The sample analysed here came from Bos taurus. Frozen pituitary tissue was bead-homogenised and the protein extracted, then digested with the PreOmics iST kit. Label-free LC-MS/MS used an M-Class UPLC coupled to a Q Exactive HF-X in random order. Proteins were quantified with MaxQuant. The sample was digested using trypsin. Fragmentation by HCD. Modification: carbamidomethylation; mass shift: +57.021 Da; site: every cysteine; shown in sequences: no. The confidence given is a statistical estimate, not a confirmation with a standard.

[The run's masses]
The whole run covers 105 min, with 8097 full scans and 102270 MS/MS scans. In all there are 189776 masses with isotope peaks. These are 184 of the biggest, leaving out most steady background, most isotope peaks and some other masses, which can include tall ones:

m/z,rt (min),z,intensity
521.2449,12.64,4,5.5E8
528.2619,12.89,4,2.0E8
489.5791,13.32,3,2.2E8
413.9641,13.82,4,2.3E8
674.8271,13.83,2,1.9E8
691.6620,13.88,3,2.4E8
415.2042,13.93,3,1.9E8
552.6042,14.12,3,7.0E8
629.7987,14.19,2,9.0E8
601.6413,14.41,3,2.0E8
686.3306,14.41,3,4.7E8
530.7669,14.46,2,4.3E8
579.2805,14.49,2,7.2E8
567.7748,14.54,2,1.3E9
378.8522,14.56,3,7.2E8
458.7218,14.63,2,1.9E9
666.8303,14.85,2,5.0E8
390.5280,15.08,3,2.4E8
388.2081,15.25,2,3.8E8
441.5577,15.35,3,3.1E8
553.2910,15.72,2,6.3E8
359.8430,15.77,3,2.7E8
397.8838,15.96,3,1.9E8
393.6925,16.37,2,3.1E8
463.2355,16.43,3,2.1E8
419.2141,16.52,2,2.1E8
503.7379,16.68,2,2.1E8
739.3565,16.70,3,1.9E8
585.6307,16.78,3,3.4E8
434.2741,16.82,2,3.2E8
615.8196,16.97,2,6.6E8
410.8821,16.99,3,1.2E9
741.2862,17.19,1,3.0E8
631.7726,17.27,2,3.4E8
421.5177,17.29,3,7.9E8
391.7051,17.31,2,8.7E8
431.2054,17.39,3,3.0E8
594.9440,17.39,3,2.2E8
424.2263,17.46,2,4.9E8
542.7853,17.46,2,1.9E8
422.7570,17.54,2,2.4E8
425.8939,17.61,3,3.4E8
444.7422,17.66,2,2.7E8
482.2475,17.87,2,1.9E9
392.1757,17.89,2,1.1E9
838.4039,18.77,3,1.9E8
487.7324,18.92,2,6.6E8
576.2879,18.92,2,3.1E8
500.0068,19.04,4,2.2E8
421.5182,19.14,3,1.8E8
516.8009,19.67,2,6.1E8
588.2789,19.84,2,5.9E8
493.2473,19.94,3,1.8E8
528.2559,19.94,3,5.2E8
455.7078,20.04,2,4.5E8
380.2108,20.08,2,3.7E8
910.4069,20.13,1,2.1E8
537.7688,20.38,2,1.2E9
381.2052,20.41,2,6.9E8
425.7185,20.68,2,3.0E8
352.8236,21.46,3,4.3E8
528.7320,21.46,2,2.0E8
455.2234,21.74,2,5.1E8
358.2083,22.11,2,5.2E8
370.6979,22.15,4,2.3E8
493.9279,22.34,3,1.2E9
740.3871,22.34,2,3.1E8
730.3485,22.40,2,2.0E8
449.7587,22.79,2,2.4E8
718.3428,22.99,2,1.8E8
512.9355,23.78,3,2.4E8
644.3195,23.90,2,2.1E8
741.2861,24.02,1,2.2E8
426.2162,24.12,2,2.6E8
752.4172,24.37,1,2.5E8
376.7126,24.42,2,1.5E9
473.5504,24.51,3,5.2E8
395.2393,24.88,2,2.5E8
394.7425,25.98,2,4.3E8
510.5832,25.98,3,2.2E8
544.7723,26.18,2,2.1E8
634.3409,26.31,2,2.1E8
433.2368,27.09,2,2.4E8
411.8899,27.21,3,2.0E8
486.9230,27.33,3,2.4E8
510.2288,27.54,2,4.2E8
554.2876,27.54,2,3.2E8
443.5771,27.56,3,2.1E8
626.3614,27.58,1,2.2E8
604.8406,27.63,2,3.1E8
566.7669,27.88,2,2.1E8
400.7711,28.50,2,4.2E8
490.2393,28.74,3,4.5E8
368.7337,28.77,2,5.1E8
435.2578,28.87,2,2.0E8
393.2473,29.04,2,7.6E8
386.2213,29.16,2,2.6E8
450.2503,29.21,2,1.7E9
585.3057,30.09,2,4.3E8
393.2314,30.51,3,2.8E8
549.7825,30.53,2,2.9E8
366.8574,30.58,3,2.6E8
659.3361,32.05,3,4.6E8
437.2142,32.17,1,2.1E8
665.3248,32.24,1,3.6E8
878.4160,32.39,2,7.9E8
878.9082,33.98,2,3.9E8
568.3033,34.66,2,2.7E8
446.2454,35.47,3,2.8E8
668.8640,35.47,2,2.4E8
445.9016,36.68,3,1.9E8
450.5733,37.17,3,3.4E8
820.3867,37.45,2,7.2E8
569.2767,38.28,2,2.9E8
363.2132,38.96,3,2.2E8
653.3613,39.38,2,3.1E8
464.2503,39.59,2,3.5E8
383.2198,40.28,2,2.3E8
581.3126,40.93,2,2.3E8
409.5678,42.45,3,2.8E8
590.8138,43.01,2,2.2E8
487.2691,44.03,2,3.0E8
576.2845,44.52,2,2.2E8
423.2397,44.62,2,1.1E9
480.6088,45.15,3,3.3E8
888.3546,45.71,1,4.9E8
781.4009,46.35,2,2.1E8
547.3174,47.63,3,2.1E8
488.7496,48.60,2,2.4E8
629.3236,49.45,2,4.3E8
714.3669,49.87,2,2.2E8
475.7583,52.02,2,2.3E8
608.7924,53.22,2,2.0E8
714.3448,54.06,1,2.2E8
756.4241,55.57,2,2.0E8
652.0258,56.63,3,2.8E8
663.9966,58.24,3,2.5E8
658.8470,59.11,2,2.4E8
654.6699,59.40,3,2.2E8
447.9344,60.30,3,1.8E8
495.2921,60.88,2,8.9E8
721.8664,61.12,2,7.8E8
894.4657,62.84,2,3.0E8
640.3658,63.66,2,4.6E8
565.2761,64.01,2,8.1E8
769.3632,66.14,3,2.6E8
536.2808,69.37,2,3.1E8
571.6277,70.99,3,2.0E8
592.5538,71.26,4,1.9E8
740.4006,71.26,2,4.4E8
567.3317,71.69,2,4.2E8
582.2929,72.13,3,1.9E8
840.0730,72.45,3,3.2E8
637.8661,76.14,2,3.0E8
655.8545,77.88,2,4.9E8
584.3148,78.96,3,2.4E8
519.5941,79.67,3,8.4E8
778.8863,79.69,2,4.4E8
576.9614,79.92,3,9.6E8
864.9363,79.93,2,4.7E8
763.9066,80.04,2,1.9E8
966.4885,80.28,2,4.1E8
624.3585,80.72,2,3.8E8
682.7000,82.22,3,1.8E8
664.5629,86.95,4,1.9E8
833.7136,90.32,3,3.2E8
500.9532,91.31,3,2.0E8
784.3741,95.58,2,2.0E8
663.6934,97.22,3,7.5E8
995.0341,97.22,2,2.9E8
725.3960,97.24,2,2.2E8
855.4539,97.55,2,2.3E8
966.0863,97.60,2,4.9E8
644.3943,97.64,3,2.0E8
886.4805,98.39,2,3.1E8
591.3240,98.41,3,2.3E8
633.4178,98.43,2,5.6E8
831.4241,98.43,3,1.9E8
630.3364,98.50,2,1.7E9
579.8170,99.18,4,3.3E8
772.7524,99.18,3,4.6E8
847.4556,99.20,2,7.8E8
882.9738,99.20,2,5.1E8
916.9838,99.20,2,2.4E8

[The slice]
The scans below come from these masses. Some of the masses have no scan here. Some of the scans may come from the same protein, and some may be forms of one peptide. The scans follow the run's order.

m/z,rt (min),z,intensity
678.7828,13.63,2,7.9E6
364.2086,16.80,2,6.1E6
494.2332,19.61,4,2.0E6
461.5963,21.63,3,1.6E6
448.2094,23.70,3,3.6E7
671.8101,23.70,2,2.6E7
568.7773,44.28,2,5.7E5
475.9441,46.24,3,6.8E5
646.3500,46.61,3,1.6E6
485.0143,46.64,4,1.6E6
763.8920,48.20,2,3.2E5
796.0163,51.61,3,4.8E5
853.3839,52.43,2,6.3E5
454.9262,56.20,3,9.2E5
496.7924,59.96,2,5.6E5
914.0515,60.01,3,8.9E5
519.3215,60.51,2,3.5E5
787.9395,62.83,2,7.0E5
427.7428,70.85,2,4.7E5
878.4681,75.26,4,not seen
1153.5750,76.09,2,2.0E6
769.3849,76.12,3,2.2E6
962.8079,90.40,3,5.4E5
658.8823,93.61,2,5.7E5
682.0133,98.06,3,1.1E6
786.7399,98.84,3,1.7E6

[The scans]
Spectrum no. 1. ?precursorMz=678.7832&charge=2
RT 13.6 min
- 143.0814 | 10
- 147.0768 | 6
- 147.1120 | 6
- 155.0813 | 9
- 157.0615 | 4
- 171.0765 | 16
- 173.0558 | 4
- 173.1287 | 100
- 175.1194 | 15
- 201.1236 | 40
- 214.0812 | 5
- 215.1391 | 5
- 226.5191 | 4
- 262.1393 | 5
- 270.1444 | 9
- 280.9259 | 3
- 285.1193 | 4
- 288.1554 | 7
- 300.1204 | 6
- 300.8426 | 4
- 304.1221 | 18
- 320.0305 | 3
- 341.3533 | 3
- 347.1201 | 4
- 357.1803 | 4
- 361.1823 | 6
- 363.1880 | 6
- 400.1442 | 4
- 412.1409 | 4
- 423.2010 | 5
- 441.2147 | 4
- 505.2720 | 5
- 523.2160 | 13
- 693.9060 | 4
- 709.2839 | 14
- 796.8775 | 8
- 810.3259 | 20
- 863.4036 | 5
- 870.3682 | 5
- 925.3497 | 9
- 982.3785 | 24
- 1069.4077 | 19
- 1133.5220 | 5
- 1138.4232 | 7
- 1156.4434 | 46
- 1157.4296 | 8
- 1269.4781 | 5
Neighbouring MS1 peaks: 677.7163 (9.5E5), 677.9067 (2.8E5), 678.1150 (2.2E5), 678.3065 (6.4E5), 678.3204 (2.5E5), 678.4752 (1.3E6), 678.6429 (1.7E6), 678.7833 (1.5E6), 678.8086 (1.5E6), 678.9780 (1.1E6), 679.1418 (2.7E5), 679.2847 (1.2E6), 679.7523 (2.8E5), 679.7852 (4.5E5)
What it could be:
1. SLSSGDTGECTDK | 0.99
Protein: Kininogen-1 (KNG1, P01044) (or a close relative)
Ions assigned:
| m/z | ion |
|---|---|
| 173.1287 | a2 |
| 1156.4434 | y11 |
| 201.1236 | b2 |
| 982.3785 | y9 |
| 810.3259 | y7 |
| 1069.4077 | y10 |
| 709.2839 | y6 |
| 523.2160 | y4 |
| 925.3497 | y8 |
| 270.1444 | b3-18 |
| 1138.4232 | y11-18 |
| 288.1554 | b3 |
| 363.1880 | y3 |
| 147.1120 | y1 |
| 262.1393 | y2 |
| 173.0558 | internal-GD |
| 357.1803 | b4-18 |
| 347.1201 | internal-SSGD |

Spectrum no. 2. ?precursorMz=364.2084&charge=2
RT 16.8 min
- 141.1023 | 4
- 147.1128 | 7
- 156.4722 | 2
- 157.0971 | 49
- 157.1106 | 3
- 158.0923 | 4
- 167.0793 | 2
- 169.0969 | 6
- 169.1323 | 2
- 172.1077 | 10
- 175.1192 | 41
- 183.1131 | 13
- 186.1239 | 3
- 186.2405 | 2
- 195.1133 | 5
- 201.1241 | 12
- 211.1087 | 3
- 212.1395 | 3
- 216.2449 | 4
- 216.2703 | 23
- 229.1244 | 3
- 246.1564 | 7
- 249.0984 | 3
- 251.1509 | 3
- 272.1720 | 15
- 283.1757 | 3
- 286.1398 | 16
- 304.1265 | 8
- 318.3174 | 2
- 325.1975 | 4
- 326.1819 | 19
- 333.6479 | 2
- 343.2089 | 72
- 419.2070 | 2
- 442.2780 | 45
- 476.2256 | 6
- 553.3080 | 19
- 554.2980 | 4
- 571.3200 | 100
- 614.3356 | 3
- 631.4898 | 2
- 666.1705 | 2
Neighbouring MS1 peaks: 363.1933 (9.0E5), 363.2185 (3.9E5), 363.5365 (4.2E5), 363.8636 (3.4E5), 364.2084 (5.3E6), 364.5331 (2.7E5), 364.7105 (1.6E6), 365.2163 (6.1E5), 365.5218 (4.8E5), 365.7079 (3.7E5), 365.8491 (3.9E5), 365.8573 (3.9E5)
What it could be:
1. GVEVPAR | 0.99
Protein: Dystroglycan 1 (DAG1, O18738)
Ions assigned:
| m/z | ion |
|---|---|
| 571.3200 | y5 |
| 343.2089 | y3 |
| 157.0971 | b2 |
| 442.2780 | y4 |
| 175.1192 | y1 |
| 326.1819 | y3-17 |
| 286.1398 | b3 |
| 246.1564 | y2 |
| 169.0969 | internal-PA |
| 554.2980 | y5-17 |
| 325.1975 | y3-18 |
| 158.0923 | y1-17 |
| 141.1023 | internal-PA-28 |

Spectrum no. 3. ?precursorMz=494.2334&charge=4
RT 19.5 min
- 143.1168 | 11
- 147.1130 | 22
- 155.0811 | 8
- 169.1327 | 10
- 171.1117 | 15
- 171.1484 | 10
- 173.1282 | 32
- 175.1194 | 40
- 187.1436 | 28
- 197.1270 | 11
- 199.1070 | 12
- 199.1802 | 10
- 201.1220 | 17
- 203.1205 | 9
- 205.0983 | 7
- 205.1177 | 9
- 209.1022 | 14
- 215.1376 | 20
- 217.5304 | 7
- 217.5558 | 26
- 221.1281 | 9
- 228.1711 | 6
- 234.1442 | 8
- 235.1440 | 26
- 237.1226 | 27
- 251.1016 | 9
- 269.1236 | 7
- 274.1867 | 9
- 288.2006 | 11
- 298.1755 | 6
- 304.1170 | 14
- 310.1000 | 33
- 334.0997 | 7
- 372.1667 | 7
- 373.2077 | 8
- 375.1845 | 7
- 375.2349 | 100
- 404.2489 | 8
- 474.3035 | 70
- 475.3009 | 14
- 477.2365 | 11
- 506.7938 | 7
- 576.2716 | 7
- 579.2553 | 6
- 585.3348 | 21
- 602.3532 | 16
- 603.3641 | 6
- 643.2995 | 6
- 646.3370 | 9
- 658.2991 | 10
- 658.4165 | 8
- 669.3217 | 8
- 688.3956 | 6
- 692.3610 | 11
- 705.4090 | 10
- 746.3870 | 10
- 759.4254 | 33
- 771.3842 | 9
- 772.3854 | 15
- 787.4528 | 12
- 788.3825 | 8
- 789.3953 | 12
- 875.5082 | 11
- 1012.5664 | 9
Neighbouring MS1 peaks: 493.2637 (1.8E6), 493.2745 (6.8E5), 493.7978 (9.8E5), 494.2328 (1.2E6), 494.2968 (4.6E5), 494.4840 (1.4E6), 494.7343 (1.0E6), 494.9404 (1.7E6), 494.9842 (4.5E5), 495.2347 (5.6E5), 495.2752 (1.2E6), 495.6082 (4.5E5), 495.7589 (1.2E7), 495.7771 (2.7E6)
What it could be: unidentified

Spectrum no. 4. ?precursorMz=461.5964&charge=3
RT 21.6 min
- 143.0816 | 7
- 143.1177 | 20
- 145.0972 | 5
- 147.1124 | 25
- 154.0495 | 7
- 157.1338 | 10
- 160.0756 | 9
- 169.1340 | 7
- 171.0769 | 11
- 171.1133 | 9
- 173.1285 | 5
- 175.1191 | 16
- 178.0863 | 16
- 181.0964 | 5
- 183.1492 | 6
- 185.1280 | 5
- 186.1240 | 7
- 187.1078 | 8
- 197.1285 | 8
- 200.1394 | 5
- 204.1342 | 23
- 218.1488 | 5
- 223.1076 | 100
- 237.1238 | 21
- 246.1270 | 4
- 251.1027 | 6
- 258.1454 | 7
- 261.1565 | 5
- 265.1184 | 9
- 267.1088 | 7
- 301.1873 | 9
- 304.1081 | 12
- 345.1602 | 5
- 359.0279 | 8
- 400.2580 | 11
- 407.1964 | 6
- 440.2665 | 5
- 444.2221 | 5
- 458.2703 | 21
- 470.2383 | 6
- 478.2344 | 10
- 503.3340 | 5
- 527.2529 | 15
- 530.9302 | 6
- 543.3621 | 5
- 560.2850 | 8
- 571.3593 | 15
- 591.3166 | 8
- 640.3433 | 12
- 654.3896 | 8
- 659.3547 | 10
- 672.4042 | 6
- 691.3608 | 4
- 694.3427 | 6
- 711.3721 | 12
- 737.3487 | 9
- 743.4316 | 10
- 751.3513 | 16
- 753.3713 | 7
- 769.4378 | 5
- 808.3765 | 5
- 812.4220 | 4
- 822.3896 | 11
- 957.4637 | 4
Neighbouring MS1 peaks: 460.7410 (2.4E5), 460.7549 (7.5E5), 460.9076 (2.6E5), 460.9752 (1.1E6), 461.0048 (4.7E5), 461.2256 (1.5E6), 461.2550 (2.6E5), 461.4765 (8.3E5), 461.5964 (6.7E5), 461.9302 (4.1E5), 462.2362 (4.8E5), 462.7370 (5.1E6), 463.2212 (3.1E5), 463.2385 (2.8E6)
What it could be:
1. RISTITALGHEGK | 0.99
Protein: Remodeling and spacing factor 1 (RSF1, A0AAA9T3P5)
Ions assigned:
| m/z | ion |
|---|---|
| 147.1124 | y1 |
| 204.1342 | y2 |
| 458.2703 | b4 |
| 527.2529 | y5 |
| 571.3593 | b5 |
| 711.3721 | y7 |
| 640.3433 | y6 |
| 743.4316 | b7 |
| 654.3896 | b6-18 |
| 187.1078 | y2-17 |
| 186.1240 | y2-18 |
| 672.4042 | b6 |
| 470.2383 | y4 |
| 694.3427 | y7-17 |
| 543.3621 | a5 |
| 440.2665 | b4-18 |
| 812.4220 | y8 |

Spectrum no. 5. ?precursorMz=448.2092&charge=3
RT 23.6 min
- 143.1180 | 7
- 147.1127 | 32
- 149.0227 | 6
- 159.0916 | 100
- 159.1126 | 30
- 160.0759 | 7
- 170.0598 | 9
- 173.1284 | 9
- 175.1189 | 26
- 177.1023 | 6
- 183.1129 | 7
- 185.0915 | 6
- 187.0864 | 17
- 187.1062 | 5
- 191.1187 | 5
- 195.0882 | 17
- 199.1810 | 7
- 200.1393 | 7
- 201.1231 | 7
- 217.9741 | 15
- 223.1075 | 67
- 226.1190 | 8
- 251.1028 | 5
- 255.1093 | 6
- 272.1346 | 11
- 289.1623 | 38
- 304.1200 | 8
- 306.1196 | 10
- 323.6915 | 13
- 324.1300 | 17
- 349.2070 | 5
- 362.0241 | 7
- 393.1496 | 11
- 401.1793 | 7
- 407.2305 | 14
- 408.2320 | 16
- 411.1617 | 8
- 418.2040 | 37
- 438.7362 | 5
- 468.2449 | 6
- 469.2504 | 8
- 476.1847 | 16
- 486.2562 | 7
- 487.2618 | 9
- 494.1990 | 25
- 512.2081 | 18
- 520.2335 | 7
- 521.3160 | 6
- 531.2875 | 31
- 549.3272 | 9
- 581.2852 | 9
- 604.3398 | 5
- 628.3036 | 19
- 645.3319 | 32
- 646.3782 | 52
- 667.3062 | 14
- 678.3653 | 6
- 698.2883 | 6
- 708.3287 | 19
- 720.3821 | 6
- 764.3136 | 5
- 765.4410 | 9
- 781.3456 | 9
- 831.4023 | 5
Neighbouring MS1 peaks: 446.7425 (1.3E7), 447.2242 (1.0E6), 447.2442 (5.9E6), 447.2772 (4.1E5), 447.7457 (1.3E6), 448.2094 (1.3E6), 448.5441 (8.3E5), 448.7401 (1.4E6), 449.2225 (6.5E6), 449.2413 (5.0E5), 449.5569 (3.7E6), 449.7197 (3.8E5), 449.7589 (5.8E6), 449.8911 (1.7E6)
What it could be:
1. HGESTWNLENR | 0.99
Protein: Phosphoglycerate mutase 1 (PGAM1, Q3SZ62)
Ions assigned:
| m/z | ion |
|---|---|
| 159.0916 | imm. W |
| 289.1623 | y2 |
| 418.2040 | y3 |
| 645.3319 | y5 |
| 531.2875 | y4 |
| 175.1189 | y1 |
| 494.1990 | b5-18 |
| 628.3036 | y5-17 |
| 512.2081 | b5 |
| 324.1300 | b3 |
| 195.0882 | b2 |
| 272.1346 | y2-17 |
| 393.1496 | b4-18 |
| 306.1196 | b3-18 |
| 411.1617 | b4 |
| 401.1793 | y3-17 |
| 698.2883 | b6 |
| 831.4023 | y6 |

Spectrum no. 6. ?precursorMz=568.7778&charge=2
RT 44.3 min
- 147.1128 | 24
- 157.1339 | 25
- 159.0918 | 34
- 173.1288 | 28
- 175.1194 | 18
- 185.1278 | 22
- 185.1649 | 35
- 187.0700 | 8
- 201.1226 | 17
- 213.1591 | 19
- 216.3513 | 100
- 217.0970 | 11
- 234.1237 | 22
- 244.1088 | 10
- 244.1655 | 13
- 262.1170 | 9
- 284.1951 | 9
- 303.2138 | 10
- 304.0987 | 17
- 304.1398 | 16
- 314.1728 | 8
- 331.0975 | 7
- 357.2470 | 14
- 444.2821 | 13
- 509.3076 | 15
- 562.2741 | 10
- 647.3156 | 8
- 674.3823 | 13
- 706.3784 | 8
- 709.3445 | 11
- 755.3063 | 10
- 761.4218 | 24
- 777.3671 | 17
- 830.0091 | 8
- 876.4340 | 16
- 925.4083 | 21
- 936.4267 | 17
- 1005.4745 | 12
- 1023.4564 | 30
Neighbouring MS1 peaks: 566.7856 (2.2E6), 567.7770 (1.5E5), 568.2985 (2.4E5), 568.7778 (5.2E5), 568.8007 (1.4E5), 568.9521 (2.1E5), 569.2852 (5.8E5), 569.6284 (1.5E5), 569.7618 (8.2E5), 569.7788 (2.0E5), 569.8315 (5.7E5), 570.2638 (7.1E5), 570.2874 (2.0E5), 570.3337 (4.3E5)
What it could be:
1. LSDDFDSPIK | 0.99
Protein: Remodeling and spacing factor 1 (RSF1, A0AAA9T3P5)
Ions assigned:
| m/z | ion |
|---|---|
| 1023.4564 | y9 |
| 173.1288 | a2 |
| 147.1128 | y1 |
| 936.4267 | y8 |
| 201.1226 | b2 |
| 357.2470 | y3 |
| 444.2821 | y4 |
| 706.3784 | y6 |

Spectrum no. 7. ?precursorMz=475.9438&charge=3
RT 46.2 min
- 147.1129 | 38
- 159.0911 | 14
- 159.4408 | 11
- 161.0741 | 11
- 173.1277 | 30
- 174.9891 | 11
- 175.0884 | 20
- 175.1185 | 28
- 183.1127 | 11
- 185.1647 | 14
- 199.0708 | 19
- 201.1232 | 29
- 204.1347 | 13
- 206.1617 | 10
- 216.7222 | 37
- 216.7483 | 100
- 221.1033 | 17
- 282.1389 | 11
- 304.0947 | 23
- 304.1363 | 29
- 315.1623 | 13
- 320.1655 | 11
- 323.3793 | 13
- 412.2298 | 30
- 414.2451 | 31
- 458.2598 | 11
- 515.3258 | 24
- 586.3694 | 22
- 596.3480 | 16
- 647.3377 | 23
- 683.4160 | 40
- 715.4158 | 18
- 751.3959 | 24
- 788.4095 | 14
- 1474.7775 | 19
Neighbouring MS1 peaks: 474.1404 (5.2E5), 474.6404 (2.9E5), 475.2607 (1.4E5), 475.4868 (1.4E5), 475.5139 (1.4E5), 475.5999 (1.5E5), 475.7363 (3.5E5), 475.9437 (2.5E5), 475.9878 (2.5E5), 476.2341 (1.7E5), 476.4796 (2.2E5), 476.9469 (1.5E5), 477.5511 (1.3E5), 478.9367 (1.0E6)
What it could be:
1. RGSLLSEPAIQVR | 0.90
Protein: Kinesin family member 13B (KIF13B, A0A3Q1NM85)
Ions assigned:
| m/z | ion |
|---|---|
| 683.4160 | y6 |
| 414.2451 | b4 |
| 175.1185 | y1 |
| 515.3258 | y4 |
| 586.3694 | y5 |
| 596.3480 | b6-18 |

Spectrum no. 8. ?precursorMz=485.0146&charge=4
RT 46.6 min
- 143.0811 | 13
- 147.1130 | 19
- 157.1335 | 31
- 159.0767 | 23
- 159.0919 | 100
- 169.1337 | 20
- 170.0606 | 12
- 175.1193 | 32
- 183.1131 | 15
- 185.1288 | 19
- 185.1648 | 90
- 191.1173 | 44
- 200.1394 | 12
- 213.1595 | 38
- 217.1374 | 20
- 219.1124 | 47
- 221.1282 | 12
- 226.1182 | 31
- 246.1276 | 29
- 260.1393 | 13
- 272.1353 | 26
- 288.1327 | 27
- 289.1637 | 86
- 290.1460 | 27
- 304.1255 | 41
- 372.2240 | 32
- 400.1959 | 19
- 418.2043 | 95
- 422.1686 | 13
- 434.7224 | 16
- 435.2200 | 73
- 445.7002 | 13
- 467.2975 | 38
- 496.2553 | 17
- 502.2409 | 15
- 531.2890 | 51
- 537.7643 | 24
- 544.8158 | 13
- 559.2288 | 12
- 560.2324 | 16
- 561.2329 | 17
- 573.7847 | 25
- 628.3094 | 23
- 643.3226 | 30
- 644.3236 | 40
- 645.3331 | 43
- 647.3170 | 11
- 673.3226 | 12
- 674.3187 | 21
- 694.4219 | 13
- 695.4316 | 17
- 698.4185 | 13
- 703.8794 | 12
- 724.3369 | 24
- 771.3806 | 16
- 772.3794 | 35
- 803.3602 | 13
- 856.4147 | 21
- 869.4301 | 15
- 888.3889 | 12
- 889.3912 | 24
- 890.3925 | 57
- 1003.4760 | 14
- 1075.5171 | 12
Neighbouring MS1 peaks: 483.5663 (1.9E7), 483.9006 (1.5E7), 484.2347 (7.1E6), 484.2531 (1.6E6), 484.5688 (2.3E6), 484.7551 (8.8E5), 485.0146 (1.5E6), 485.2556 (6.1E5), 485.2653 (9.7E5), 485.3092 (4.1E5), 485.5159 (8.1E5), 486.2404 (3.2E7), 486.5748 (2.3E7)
Relative to scan 5, this peptide measures about 594.42 Da heavier. Recurring here: scan 5's y1, y2, y3, y4 and y5.
What it could be:
1. LVLIRHGESTWNLENR | 0.90
Protein: Phosphoglycerate mutase 1 (PGAM1, Q3SZ62)
Ions assigned:
| m/z | ion |
|---|---|
| 159.0919 | imm. W |
| 418.2043 | y3 |
| 185.1648 | a2 |
| 289.1637 | y2 |
| 531.2890 | y4 |
| 645.3331 | y5 |
| 213.1595 | b2 |
| 175.1193 | y1 |
| 272.1353 | y2-17 |
| 628.3094 | y5-17 |
| 400.1959 | y3-18 |
| 544.8158 | b10-18^2+ |
| 703.8794 | b12^2+ |

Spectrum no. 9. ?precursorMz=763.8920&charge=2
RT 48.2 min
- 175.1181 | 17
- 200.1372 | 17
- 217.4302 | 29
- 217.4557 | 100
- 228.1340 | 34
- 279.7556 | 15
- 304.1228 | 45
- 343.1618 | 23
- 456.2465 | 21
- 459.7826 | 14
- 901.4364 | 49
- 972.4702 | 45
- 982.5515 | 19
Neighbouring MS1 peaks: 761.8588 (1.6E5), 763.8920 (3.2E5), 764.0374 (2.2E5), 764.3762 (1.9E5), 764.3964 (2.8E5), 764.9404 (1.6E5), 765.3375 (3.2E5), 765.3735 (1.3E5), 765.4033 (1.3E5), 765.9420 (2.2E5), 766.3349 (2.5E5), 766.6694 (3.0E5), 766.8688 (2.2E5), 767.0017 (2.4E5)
What it could be:
1. NLDLVAPTAEEAQR | 0.90
Protein: Phosphoinositide phospholipase C (PLCD3, A0AAA9SDK5)
Ions assigned:
| m/z | ion |
|---|---|
| 901.4364 | y8 |
| 972.4702 | y9 |
| 228.1340 | b2 |
| 343.1618 | b3 |
| 456.2465 | b4 |
| 200.1372 | a2 |
| 175.1181 | y1 |

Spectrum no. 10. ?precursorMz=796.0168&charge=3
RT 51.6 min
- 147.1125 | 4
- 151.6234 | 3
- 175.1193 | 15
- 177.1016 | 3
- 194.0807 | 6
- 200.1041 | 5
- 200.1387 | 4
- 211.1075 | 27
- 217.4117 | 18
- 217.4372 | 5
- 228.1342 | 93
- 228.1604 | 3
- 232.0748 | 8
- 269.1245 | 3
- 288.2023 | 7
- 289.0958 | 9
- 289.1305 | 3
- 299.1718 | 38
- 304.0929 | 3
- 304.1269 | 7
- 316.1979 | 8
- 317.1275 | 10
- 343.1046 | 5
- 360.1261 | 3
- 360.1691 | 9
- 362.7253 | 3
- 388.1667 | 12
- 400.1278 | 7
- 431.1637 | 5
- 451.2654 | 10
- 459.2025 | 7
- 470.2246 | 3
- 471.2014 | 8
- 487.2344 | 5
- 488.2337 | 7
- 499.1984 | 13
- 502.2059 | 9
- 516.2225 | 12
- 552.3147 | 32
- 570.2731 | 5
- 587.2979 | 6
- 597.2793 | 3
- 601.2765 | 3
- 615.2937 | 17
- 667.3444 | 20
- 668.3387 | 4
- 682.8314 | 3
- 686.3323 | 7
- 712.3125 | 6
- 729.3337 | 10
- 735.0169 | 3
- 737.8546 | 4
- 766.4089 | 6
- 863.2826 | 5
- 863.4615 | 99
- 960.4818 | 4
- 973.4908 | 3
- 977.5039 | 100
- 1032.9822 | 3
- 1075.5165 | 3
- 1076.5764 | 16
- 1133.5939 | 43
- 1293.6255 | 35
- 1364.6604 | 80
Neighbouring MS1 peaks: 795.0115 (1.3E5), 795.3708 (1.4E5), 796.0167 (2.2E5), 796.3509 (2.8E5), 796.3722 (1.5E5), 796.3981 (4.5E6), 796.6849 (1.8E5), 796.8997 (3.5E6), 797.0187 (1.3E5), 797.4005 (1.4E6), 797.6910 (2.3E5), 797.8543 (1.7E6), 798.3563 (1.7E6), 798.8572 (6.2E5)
What it could be: no confident match

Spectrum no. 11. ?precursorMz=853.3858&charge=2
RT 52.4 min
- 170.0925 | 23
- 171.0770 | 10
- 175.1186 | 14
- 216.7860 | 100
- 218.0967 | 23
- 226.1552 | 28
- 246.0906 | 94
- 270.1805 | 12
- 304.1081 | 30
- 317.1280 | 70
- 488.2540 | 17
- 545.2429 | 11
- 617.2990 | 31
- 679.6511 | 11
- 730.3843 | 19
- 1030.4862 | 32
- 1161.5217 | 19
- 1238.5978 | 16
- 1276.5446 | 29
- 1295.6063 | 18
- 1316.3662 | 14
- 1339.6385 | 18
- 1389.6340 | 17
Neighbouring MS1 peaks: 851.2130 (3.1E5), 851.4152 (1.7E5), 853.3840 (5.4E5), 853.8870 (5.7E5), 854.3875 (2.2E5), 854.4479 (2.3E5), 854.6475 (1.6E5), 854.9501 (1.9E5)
What it could be:
1. NMALDMGNEIEAQNR | 0.99
Protein: Synaptosomal-associated protein (SNAP23, A0ABZ3NNG4)
Ions assigned:
| m/z | ion |
|---|---|
| 246.0906 | b2 |
| 317.1280 | b3 |
| 1030.4862 | y9 |
| 617.2990 | y5 |
| 1276.5446 | y11 |
| 218.0967 | a2 |
| 730.3843 | y6 |
| 1161.5217 | y10 |
| 1389.6340 | y12 |
| 488.2540 | y4 |
| 175.1186 | y1 |
| 545.2429 | b5 |

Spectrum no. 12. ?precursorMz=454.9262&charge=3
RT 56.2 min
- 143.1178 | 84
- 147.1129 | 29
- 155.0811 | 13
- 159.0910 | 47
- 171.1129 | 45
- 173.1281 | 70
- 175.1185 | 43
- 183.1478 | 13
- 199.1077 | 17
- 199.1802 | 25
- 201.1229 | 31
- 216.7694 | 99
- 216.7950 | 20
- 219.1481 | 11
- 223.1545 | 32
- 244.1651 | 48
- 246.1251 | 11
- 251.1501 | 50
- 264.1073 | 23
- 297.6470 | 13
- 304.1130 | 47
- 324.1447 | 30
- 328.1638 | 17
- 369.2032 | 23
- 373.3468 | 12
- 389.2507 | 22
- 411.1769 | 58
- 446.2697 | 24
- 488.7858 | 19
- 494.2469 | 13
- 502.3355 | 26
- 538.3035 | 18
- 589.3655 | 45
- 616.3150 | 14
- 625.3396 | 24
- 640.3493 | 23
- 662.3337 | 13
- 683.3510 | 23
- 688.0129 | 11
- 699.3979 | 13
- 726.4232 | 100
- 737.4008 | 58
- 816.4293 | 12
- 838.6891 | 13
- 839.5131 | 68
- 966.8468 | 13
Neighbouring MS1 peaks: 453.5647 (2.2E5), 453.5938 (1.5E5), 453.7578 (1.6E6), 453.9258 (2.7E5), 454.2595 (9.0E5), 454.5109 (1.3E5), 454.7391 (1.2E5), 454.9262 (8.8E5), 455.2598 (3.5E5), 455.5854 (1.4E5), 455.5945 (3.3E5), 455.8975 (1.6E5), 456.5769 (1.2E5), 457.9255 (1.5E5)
What it could be:
1. ISWHLHSLLTR | 0.99
Protein: Delta(3,5)-Delta(2,4)-dienoyl-CoA isomerase, mitochondrial (ECH1, A0A3Q1LZE5)
Ions assigned:
| m/z | ion |
|---|---|
| 726.4232 | y6 |
| 173.1281 | a2 |
| 839.5131 | y7 |
| 411.1769 | internal-SWH |
| 159.0910 | imm. W |
| 589.3655 | y5 |
| 175.1185 | y1 |
| 201.1229 | b2 |
| 502.3355 | y4 |
| 625.3396 | y10^2+ |
| 389.2507 | y3 |
| 488.7858 | y8^2+ |

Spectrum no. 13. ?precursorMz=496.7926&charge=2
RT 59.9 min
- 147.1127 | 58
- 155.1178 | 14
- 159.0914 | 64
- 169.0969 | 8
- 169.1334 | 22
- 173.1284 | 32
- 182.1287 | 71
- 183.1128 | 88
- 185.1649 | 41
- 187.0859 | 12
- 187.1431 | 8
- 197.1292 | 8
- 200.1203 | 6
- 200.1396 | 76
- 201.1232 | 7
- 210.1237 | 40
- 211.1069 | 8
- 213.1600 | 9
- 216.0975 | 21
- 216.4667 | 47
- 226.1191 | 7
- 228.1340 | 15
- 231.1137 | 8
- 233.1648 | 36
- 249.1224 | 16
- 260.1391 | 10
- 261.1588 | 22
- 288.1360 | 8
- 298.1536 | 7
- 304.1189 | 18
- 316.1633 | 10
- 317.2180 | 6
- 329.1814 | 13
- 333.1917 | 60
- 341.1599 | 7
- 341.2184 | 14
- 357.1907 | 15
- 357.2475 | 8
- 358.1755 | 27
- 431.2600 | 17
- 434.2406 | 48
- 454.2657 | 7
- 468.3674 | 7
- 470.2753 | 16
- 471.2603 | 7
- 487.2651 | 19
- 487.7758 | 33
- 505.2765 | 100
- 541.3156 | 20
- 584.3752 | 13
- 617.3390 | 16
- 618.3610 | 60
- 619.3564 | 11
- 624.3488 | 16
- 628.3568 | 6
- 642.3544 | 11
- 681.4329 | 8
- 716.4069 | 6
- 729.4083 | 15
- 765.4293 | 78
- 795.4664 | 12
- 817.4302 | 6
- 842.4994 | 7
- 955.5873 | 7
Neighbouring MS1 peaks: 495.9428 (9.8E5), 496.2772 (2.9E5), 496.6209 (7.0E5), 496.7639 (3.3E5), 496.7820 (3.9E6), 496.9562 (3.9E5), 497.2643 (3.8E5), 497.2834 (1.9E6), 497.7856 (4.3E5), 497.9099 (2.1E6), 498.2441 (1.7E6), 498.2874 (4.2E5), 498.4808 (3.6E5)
What it could be: unidentified

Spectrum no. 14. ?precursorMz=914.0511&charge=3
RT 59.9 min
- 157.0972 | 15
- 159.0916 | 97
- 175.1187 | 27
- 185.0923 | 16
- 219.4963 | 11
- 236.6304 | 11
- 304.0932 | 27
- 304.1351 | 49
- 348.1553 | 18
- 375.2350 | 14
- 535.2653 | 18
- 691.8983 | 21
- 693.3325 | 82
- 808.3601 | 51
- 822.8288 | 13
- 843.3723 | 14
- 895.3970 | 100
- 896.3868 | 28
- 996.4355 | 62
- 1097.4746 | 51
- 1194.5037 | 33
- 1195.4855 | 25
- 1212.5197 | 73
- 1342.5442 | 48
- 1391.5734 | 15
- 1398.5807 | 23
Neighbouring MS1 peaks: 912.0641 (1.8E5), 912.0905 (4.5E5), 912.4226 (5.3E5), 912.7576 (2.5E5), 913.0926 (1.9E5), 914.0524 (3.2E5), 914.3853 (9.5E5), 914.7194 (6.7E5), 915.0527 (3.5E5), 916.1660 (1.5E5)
What it could be:
1. SPYGFHTASSCFWDTTSDGTCTVR | 0.99
Protein: Dynein light chain Tctex-type 3 (A0ABI0NM10)
Ions assigned:
| m/z | ion |
|---|---|
| 895.3970 | y8 |
| 159.0916 | imm. W |
| 693.3325 | y6 |
| 1212.5197 | y11 |
| 996.4355 | y9 |
| 808.3601 | y7 |
| 1097.4746 | y10 |
| 1342.5442 | b12 |
| 1194.5037 | y11-18 |
| 175.1187 | y1 |
| 1195.4855 | b11 |
| 1398.5807 | y12 |
| 535.2653 | y4 |
| 348.1553 | b3 |
| 185.0923 | b2 |
| 157.0972 | a2 |
| 375.2350 | y3 |
| 843.3723 | b8-18 |

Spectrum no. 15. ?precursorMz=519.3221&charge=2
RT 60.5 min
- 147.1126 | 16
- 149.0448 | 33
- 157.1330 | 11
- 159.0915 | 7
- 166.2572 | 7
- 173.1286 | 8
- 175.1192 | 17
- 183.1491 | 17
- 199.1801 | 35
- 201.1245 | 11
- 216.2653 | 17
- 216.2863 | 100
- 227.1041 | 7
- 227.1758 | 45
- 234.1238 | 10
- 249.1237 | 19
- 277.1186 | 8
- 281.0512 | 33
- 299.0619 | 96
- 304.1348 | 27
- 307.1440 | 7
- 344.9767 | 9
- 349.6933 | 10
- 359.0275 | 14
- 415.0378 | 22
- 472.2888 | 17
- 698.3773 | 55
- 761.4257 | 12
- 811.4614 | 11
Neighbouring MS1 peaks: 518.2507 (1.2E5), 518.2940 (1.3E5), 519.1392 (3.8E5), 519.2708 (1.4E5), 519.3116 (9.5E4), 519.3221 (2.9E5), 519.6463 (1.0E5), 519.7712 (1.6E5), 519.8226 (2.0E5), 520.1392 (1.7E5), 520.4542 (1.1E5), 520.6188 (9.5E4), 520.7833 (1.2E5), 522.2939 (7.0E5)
What it could be:
1. ILLPEPSIR | 0.75
2. none of these | 0.25
Protein: Beta-adrenergic receptor kinase 1 (GRK2, P21146), if the peptide is right
Ions assigned:
| m/z | ion |
|---|---|
| 698.3773 | y6 |
| 227.1758 | b2 |
| 199.1801 | a2 |
| 175.1192 | y1 |
| 472.2888 | y4 |
| 811.4614 | y7 |
| 349.6933 | y6^2+ |

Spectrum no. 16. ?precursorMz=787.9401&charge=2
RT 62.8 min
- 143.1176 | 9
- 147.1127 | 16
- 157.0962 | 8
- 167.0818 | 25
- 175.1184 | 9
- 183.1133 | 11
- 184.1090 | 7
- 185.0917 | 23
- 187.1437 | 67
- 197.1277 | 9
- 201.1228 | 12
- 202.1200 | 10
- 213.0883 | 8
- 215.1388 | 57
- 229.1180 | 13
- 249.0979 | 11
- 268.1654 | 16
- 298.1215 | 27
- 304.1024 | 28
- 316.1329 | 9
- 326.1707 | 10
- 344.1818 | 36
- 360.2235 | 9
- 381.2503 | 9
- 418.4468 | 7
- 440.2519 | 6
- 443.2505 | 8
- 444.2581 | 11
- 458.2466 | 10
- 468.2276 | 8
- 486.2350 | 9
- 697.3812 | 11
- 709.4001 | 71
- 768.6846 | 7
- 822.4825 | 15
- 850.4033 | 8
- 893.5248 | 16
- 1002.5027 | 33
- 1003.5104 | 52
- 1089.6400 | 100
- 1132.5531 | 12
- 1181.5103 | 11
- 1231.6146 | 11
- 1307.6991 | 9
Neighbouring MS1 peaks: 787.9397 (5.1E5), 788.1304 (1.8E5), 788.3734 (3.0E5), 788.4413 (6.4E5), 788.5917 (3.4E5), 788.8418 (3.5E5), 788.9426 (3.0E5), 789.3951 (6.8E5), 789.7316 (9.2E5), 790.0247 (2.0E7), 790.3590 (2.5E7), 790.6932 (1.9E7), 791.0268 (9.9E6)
What it could be:
1. VAPSMPVALPATPAPR | 0.90
Protein: Kinesin family member 13B (KIF13B, A0A3Q1NM85)
Ions assigned:
| m/z | ion |
|---|---|
| 1089.6400 | y11 |
| 709.4001 | y7 |
| 298.1215 | internal-PSM-18 |
| 268.1654 | b3 |
| 893.5248 | y9 |
| 822.4825 | y8 |
| 486.2350 | b5 |
| 316.1329 | internal-PSM |
| 381.2503 | internal-PVAL |
| 1307.6991 | y13 |
| 143.1176 | a2 |
| 175.1184 | y1 |
| 468.2276 | b5-18 |

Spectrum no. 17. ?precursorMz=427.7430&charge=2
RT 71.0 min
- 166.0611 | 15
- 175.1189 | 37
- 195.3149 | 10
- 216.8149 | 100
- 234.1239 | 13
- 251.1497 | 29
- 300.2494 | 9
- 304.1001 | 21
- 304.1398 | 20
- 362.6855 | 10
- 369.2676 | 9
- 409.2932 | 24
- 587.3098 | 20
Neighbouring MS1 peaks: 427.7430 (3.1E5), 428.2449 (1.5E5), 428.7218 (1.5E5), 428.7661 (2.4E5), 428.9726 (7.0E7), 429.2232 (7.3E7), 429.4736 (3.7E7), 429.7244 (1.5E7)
What it could be:
1. HLARMAR | 0.90
Protein: Rho GTPase-activating protein 33 (ARHGAP33, A0AAA9TSG6)
Ions assigned:
| m/z | ion |
|---|---|
| 175.1189 | y1 |
| 251.1497 | b2 |
| 587.3098 | y5-17 |

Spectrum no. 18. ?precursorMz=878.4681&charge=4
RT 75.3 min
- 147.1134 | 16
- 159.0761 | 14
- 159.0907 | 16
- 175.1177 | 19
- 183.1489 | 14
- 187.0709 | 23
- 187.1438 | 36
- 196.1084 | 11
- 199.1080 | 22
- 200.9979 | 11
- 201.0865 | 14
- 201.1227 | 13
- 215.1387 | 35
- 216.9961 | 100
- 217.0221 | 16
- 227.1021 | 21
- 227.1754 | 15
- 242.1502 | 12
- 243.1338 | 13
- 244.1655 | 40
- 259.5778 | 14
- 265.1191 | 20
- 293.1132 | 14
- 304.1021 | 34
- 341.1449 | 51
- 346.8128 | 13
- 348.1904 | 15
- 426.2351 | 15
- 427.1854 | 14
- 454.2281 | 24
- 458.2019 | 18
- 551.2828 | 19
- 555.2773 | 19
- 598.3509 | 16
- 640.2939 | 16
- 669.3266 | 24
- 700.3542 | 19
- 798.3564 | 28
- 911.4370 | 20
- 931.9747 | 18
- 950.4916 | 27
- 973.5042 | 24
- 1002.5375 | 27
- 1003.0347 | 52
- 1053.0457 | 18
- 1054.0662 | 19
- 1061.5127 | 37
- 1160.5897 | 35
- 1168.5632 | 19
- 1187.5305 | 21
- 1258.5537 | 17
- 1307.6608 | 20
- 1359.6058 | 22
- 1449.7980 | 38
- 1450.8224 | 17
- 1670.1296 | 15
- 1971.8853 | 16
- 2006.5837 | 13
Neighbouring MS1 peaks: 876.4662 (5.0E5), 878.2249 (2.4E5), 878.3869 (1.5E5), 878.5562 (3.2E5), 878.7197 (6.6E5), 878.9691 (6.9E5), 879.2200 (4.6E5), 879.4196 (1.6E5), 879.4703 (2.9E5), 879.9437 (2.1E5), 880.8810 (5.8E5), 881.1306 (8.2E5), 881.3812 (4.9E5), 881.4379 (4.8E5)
What it could be:
1. TILPHDPTADVFVTPAEEKPVEIQWVKPEPK | 0.90
Protein: Ribosome biogenesis protein BRX1 homolog (BRIX1, Q3SZZ0)
Ions assigned:
| m/z | ion |
|---|---|
| 1003.0347 | y17^2+ 13C |
| 244.1655 | y2 |
| 1449.7980 | y12 |
| 1061.5127 | b10 |
| 187.1438 | a2 |
| 215.1387 | b2 |
| 1160.5897 | b11 |
| 1002.5375 | y17^2+ |
| 1307.6608 | b12 |
| 555.2773 | internal-PAEEK |
| 159.0907 | imm. W |
| 147.1134 | y1 |
| 598.3509 | y5 |
| 348.1904 | internal-FVT |

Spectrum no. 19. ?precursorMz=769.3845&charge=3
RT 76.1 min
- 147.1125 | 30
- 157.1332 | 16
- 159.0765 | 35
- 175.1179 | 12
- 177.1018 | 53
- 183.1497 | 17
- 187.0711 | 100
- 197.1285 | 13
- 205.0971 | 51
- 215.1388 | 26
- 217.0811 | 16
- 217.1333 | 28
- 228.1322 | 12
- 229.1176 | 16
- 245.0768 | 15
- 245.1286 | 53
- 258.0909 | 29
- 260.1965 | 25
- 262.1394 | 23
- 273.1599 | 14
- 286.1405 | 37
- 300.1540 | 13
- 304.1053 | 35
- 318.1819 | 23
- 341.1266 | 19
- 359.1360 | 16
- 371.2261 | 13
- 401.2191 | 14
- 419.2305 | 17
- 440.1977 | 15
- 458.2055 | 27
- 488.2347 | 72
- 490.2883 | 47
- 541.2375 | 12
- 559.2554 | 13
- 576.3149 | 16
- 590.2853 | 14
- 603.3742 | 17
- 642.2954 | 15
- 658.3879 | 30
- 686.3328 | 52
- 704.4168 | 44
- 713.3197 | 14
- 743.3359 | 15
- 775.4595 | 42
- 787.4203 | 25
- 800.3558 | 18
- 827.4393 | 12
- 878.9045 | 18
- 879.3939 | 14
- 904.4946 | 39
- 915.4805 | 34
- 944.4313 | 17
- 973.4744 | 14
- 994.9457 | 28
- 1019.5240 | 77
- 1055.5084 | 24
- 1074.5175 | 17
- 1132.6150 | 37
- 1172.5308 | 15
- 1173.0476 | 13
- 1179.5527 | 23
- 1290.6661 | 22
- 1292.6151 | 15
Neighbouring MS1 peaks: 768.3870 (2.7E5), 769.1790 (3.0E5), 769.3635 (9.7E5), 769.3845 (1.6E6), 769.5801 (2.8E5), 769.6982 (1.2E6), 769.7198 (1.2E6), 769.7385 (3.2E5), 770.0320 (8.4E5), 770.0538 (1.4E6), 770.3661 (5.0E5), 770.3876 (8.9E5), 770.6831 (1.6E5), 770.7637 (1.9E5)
What it could be:
1. GEVPCTVTTASALDEATLTELK | 0.99
Protein: ATP synthase peripheral stalk subunit OSCP, mitochondrial (ATP5PO, P13621)
Ions assigned:
| m/z | ion |
|---|---|
| 187.0711 | b2 |
| 1019.5240 | y9 |
| 490.2883 | y4 |
| 704.4168 | y6 |
| 775.4595 | y7 |
| 904.4946 | y8 |
| 1132.6150 | y10 |
| 286.1405 | b3 |
| 159.0765 | a2 |
| 147.1125 | y1 |
| 458.2055 | internal-VPCT |
| 260.1965 | y2 |
| 1290.6661 | y12 |
| 341.1266 | internal-PCT-18 |
| 603.3742 | y5 |
| 359.1360 | internal-PCT |
| 743.3359 | b7 |
| 371.2261 | y3-18 |
| 300.1540 | internal-ALD |
| 559.2554 | internal-PCTVT |
Further peaks fit a co-eluting peptide: GFITMALNSCHTSSLPTPEDK/3 at m/z 769.36, with b2 205.0971, y2 262.1394, b3 318.1819, b4 419.2305, y4 488.2347, y6 686.3328

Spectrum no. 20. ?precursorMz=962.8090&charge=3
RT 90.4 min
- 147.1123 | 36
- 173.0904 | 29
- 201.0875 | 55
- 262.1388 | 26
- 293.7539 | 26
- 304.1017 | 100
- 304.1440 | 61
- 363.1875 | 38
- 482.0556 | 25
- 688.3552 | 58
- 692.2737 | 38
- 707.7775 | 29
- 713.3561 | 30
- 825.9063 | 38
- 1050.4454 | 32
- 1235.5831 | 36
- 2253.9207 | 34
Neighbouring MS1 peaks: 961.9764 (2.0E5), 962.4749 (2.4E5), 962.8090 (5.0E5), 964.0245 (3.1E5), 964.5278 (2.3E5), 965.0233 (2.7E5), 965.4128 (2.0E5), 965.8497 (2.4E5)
What it could be:
1. EALPSWLHWDPQSHTLEGLPLDTDK as its M+1 isotope | 0.90
Protein: Dystroglycan 1 (DAG1, O18738)
Ions assigned:
| m/z | ion |
|---|---|
| 688.3552 | y6 |
| 201.0875 | b2 |
| 825.9063 | y15^2+ |
| 363.1875 | y3 |
| 147.1123 | y1 |
| 1235.5831 | b10 |
| 713.3561 | y13^2+ |
| 173.0904 | a2 |
| 262.1388 | y2 |

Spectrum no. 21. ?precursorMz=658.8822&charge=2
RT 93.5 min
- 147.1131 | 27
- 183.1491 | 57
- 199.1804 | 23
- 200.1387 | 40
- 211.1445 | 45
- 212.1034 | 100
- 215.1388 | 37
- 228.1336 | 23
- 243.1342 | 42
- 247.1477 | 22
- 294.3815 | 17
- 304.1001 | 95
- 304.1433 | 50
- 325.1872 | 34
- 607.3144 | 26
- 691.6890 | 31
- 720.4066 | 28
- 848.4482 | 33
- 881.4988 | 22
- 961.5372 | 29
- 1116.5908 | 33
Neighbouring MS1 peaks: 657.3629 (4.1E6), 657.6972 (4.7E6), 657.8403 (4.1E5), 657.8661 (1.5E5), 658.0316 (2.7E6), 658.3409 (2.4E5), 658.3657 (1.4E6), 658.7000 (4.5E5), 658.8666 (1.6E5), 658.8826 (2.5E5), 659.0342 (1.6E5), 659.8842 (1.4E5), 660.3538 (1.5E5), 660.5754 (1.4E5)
What it could be:
1. ELLIQIFSTPR | 0.99
Protein: Ribosome biogenesis protein BRX1 homolog (BRIX1, Q3SZZ0)
Ions assigned:
| m/z | ion |
|---|---|
| 243.1342 | b2 |
| 215.1388 | a2 |
| 848.4482 | y7 |
| 961.5372 | y8 |
| 720.4066 | y6 |
| 607.3144 | y5 |

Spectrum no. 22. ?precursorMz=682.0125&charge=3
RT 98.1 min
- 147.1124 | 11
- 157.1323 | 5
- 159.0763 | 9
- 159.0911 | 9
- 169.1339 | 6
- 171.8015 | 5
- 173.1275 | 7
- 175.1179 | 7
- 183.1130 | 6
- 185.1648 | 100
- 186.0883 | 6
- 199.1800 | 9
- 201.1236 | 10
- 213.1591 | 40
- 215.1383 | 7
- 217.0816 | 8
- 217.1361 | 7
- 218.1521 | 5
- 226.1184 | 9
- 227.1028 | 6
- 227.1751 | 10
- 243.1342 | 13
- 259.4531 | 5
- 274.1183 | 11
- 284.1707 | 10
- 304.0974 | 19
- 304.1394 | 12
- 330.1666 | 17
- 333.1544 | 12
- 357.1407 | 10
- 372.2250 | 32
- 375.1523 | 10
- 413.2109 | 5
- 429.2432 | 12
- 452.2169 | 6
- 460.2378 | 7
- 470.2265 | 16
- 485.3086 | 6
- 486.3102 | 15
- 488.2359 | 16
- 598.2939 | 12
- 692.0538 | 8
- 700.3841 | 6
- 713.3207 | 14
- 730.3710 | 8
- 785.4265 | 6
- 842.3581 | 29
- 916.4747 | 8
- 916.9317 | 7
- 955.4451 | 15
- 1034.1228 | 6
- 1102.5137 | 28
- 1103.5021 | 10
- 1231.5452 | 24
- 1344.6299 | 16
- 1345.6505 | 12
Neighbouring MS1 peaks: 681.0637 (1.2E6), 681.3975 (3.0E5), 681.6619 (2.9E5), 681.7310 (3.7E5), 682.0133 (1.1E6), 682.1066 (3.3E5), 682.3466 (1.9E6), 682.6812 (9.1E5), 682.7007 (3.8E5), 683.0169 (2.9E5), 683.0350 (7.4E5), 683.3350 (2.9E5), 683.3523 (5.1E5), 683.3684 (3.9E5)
What it could be:
1. VLSASELLEFLEDQGEHK | 0.99
Protein: Phosphoinositide phospholipase C (PLCD3, A0AAA9SDK5)
Ions assigned:
| m/z | ion |
|---|---|
| 185.1648 | a2 |
| 213.1591 | b2 |
| 842.3581 | y7 |
| 1102.5137 | y9 |
| 1231.5452 | y10 |
| 330.1666 | internal-SEL |
| 1344.6299 | y11 |
| 470.2265 | y4 |
| 955.4451 | y8 |
| 713.3207 | y6 |
| 243.1342 | internal-EL |
| 598.2939 | y5 |
| 147.1124 | y1 |
| 375.1523 | internal-SASE |
| 201.1236 | internal-LS |
| 284.1707 | y2 |
| 227.1751 | internal-LL |
| 159.0763 | internal-SA |
| 199.1800 | internal-LL-28 |
| 217.0816 | internal-SE |
| 173.1275 | internal-LS-28 |
| 215.1383 | internal-EL-28 |
| 186.0883 | internal-QG |
| 183.1130 | internal-LS-18 |
| 452.2169 | y4-18 |
| 700.3841 | b7 |
| 413.2109 | y3 |

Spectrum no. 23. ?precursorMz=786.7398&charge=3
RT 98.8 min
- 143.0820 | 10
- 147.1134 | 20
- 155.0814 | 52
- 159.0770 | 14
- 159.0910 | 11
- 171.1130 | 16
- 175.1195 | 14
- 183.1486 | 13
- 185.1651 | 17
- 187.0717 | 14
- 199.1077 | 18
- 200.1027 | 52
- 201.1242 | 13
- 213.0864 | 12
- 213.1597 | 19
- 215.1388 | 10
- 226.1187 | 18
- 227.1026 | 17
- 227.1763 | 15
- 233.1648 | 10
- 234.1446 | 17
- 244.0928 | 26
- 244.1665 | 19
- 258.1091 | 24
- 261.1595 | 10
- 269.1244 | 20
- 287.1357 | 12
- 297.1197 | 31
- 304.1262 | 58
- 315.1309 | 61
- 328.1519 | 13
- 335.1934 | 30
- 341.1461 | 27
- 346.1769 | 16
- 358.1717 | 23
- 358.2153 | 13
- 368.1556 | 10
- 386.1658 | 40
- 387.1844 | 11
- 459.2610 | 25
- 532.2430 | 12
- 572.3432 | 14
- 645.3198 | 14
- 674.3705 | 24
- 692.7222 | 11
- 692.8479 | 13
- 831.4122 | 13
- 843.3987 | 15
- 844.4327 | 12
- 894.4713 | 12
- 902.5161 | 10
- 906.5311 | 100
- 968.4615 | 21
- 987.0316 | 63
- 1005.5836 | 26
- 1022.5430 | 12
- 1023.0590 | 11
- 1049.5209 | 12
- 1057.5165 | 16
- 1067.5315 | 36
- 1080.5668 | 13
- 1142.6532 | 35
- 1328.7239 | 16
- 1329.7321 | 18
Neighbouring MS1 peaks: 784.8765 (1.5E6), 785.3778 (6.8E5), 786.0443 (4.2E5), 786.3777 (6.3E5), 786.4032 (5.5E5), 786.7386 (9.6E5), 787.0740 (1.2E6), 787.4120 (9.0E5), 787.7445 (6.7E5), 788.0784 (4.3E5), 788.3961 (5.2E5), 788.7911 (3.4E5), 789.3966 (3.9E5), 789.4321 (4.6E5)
What it could be:
1. GAADAPETGFLWHVPLTFITSK | 0.90
Protein: Aminopeptidase (ERAP1, A0AAA9S835)
Ions assigned:
| m/z | ion |
|---|---|
| 906.5311 | y8 |
| 987.0316 | y17^2+ |
| 315.1309 | b4 |
| 200.1027 | b3 |
| 386.1658 | b5 |
| 1142.6532 | y10 |
| 297.1197 | b4-18 |
| 335.1934 | y3 |
| 1005.5836 | y9 |
| 459.2610 | internal-PLTF |
| 258.1091 | internal-AAD |
| 358.1717 | a5 |
| 147.1134 | y1 |
| 1329.7321 | y11 13C |
| 234.1446 | y2 |
| 1328.7239 | y11 |
| 572.3432 | internal-PLTFI |
| 645.3198 | internal-PETGFL |
| 328.1519 | internal-PET |
| 532.2430 | internal-PETGF |
| 1022.5430 | y18^2+ |
| 287.1357 | a4 |
| 159.0910 | imm. W |
| 368.1556 | b5-18 |

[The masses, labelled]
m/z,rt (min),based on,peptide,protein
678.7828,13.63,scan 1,SLSSGDTGECTDK,KNG1 (or a close relative)
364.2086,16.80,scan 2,GVEVPAR,DAG1
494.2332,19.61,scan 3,unassigned,-
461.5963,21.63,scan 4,RISTITALGHEGK,RSF1
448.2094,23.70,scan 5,HGESTWNLENR,PGAM1
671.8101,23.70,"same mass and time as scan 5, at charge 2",HGESTWNLENR,PGAM1
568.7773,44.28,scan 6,LSDDFDSPIK,RSF1
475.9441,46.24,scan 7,RGSLLSEPAIQVR,KIF13B
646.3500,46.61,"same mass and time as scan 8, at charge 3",LVLIRHGESTWNLENR,PGAM1
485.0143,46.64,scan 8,LVLIRHGESTWNLENR,PGAM1
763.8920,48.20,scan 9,NLDLVAPTAEEAQR,PLCD3
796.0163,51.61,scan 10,unassigned,-
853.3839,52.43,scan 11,NMALDMGNEIEAQNR,SNAP23
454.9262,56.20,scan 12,ISWHLHSLLTR,ECH1
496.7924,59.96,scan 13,unassigned,-
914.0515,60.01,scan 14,SPYGFHTASSCFWDTTSDGTCTVR,Dynein light chain Tctex-type 3 (A0ABI0NM10)
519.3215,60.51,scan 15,ILLPEPSIR (uncertain),"GRK2, if the peptide is right"
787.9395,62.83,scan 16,VAPSMPVALPATPAPR,KIF13B
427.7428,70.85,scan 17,HLARMAR,ARHGAP33
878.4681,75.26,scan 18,TILPHDPTADVFVTPAEEKPVEIQWVKPEPK,BRIX1
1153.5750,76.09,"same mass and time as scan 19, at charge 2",GEVPCTVTTASALDEATLTELK,ATP5PO
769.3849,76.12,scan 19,GEVPCTVTTASALDEATLTELK,ATP5PO
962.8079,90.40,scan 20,EALPSWLHWDPQSHTLEGLPLDTDK as its M+1 isotope,DAG1
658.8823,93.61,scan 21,ELLIQIFSTPR,BRIX1
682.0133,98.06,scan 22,VLSASELLEFLEDQGEHK,PLCD3
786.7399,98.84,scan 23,GAADAPETGFLWHVPLTFITSK,ERAP1

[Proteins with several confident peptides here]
- Scans 2 and 20: 2 peptides of Dystroglycan 1 (DAG1, O18738). These scans cover residues 102-126 and 276-282 of its 895 residues.
- Scans 4 and 6: 2 peptides of Remodeling and spacing factor 1 (RSF1, A0AAA9T3P5). These scans cover residues 432-441 and 468-480 of its 1473 residues.
- Scans 5 and 8: 2 peptides of Phosphoglycerate mutase 1 (PGAM1, Q3SZ62). These scans cover residues 6-21 of its 254 residues.
- Scans 7 and 16: 2 peptides of Kinesin family member 13B (KIF13B, A0A3Q1NM85). These scans cover residues 867-879 and 1651-1666 of its 2018 residues.
- Scans 9 and 22: 2 peptides of Phosphoinositide phospholipase C (PLCD3, A0AAA9SDK5). These scans cover residues 145-158 and 335-352 of its 885 residues.
- Scans 18 and 21: 2 peptides of Ribosome biogenesis protein BRX1 homolog (BRIX1, Q3SZZ0). These scans cover residues 183-193 and 296-326 of its 353 residues.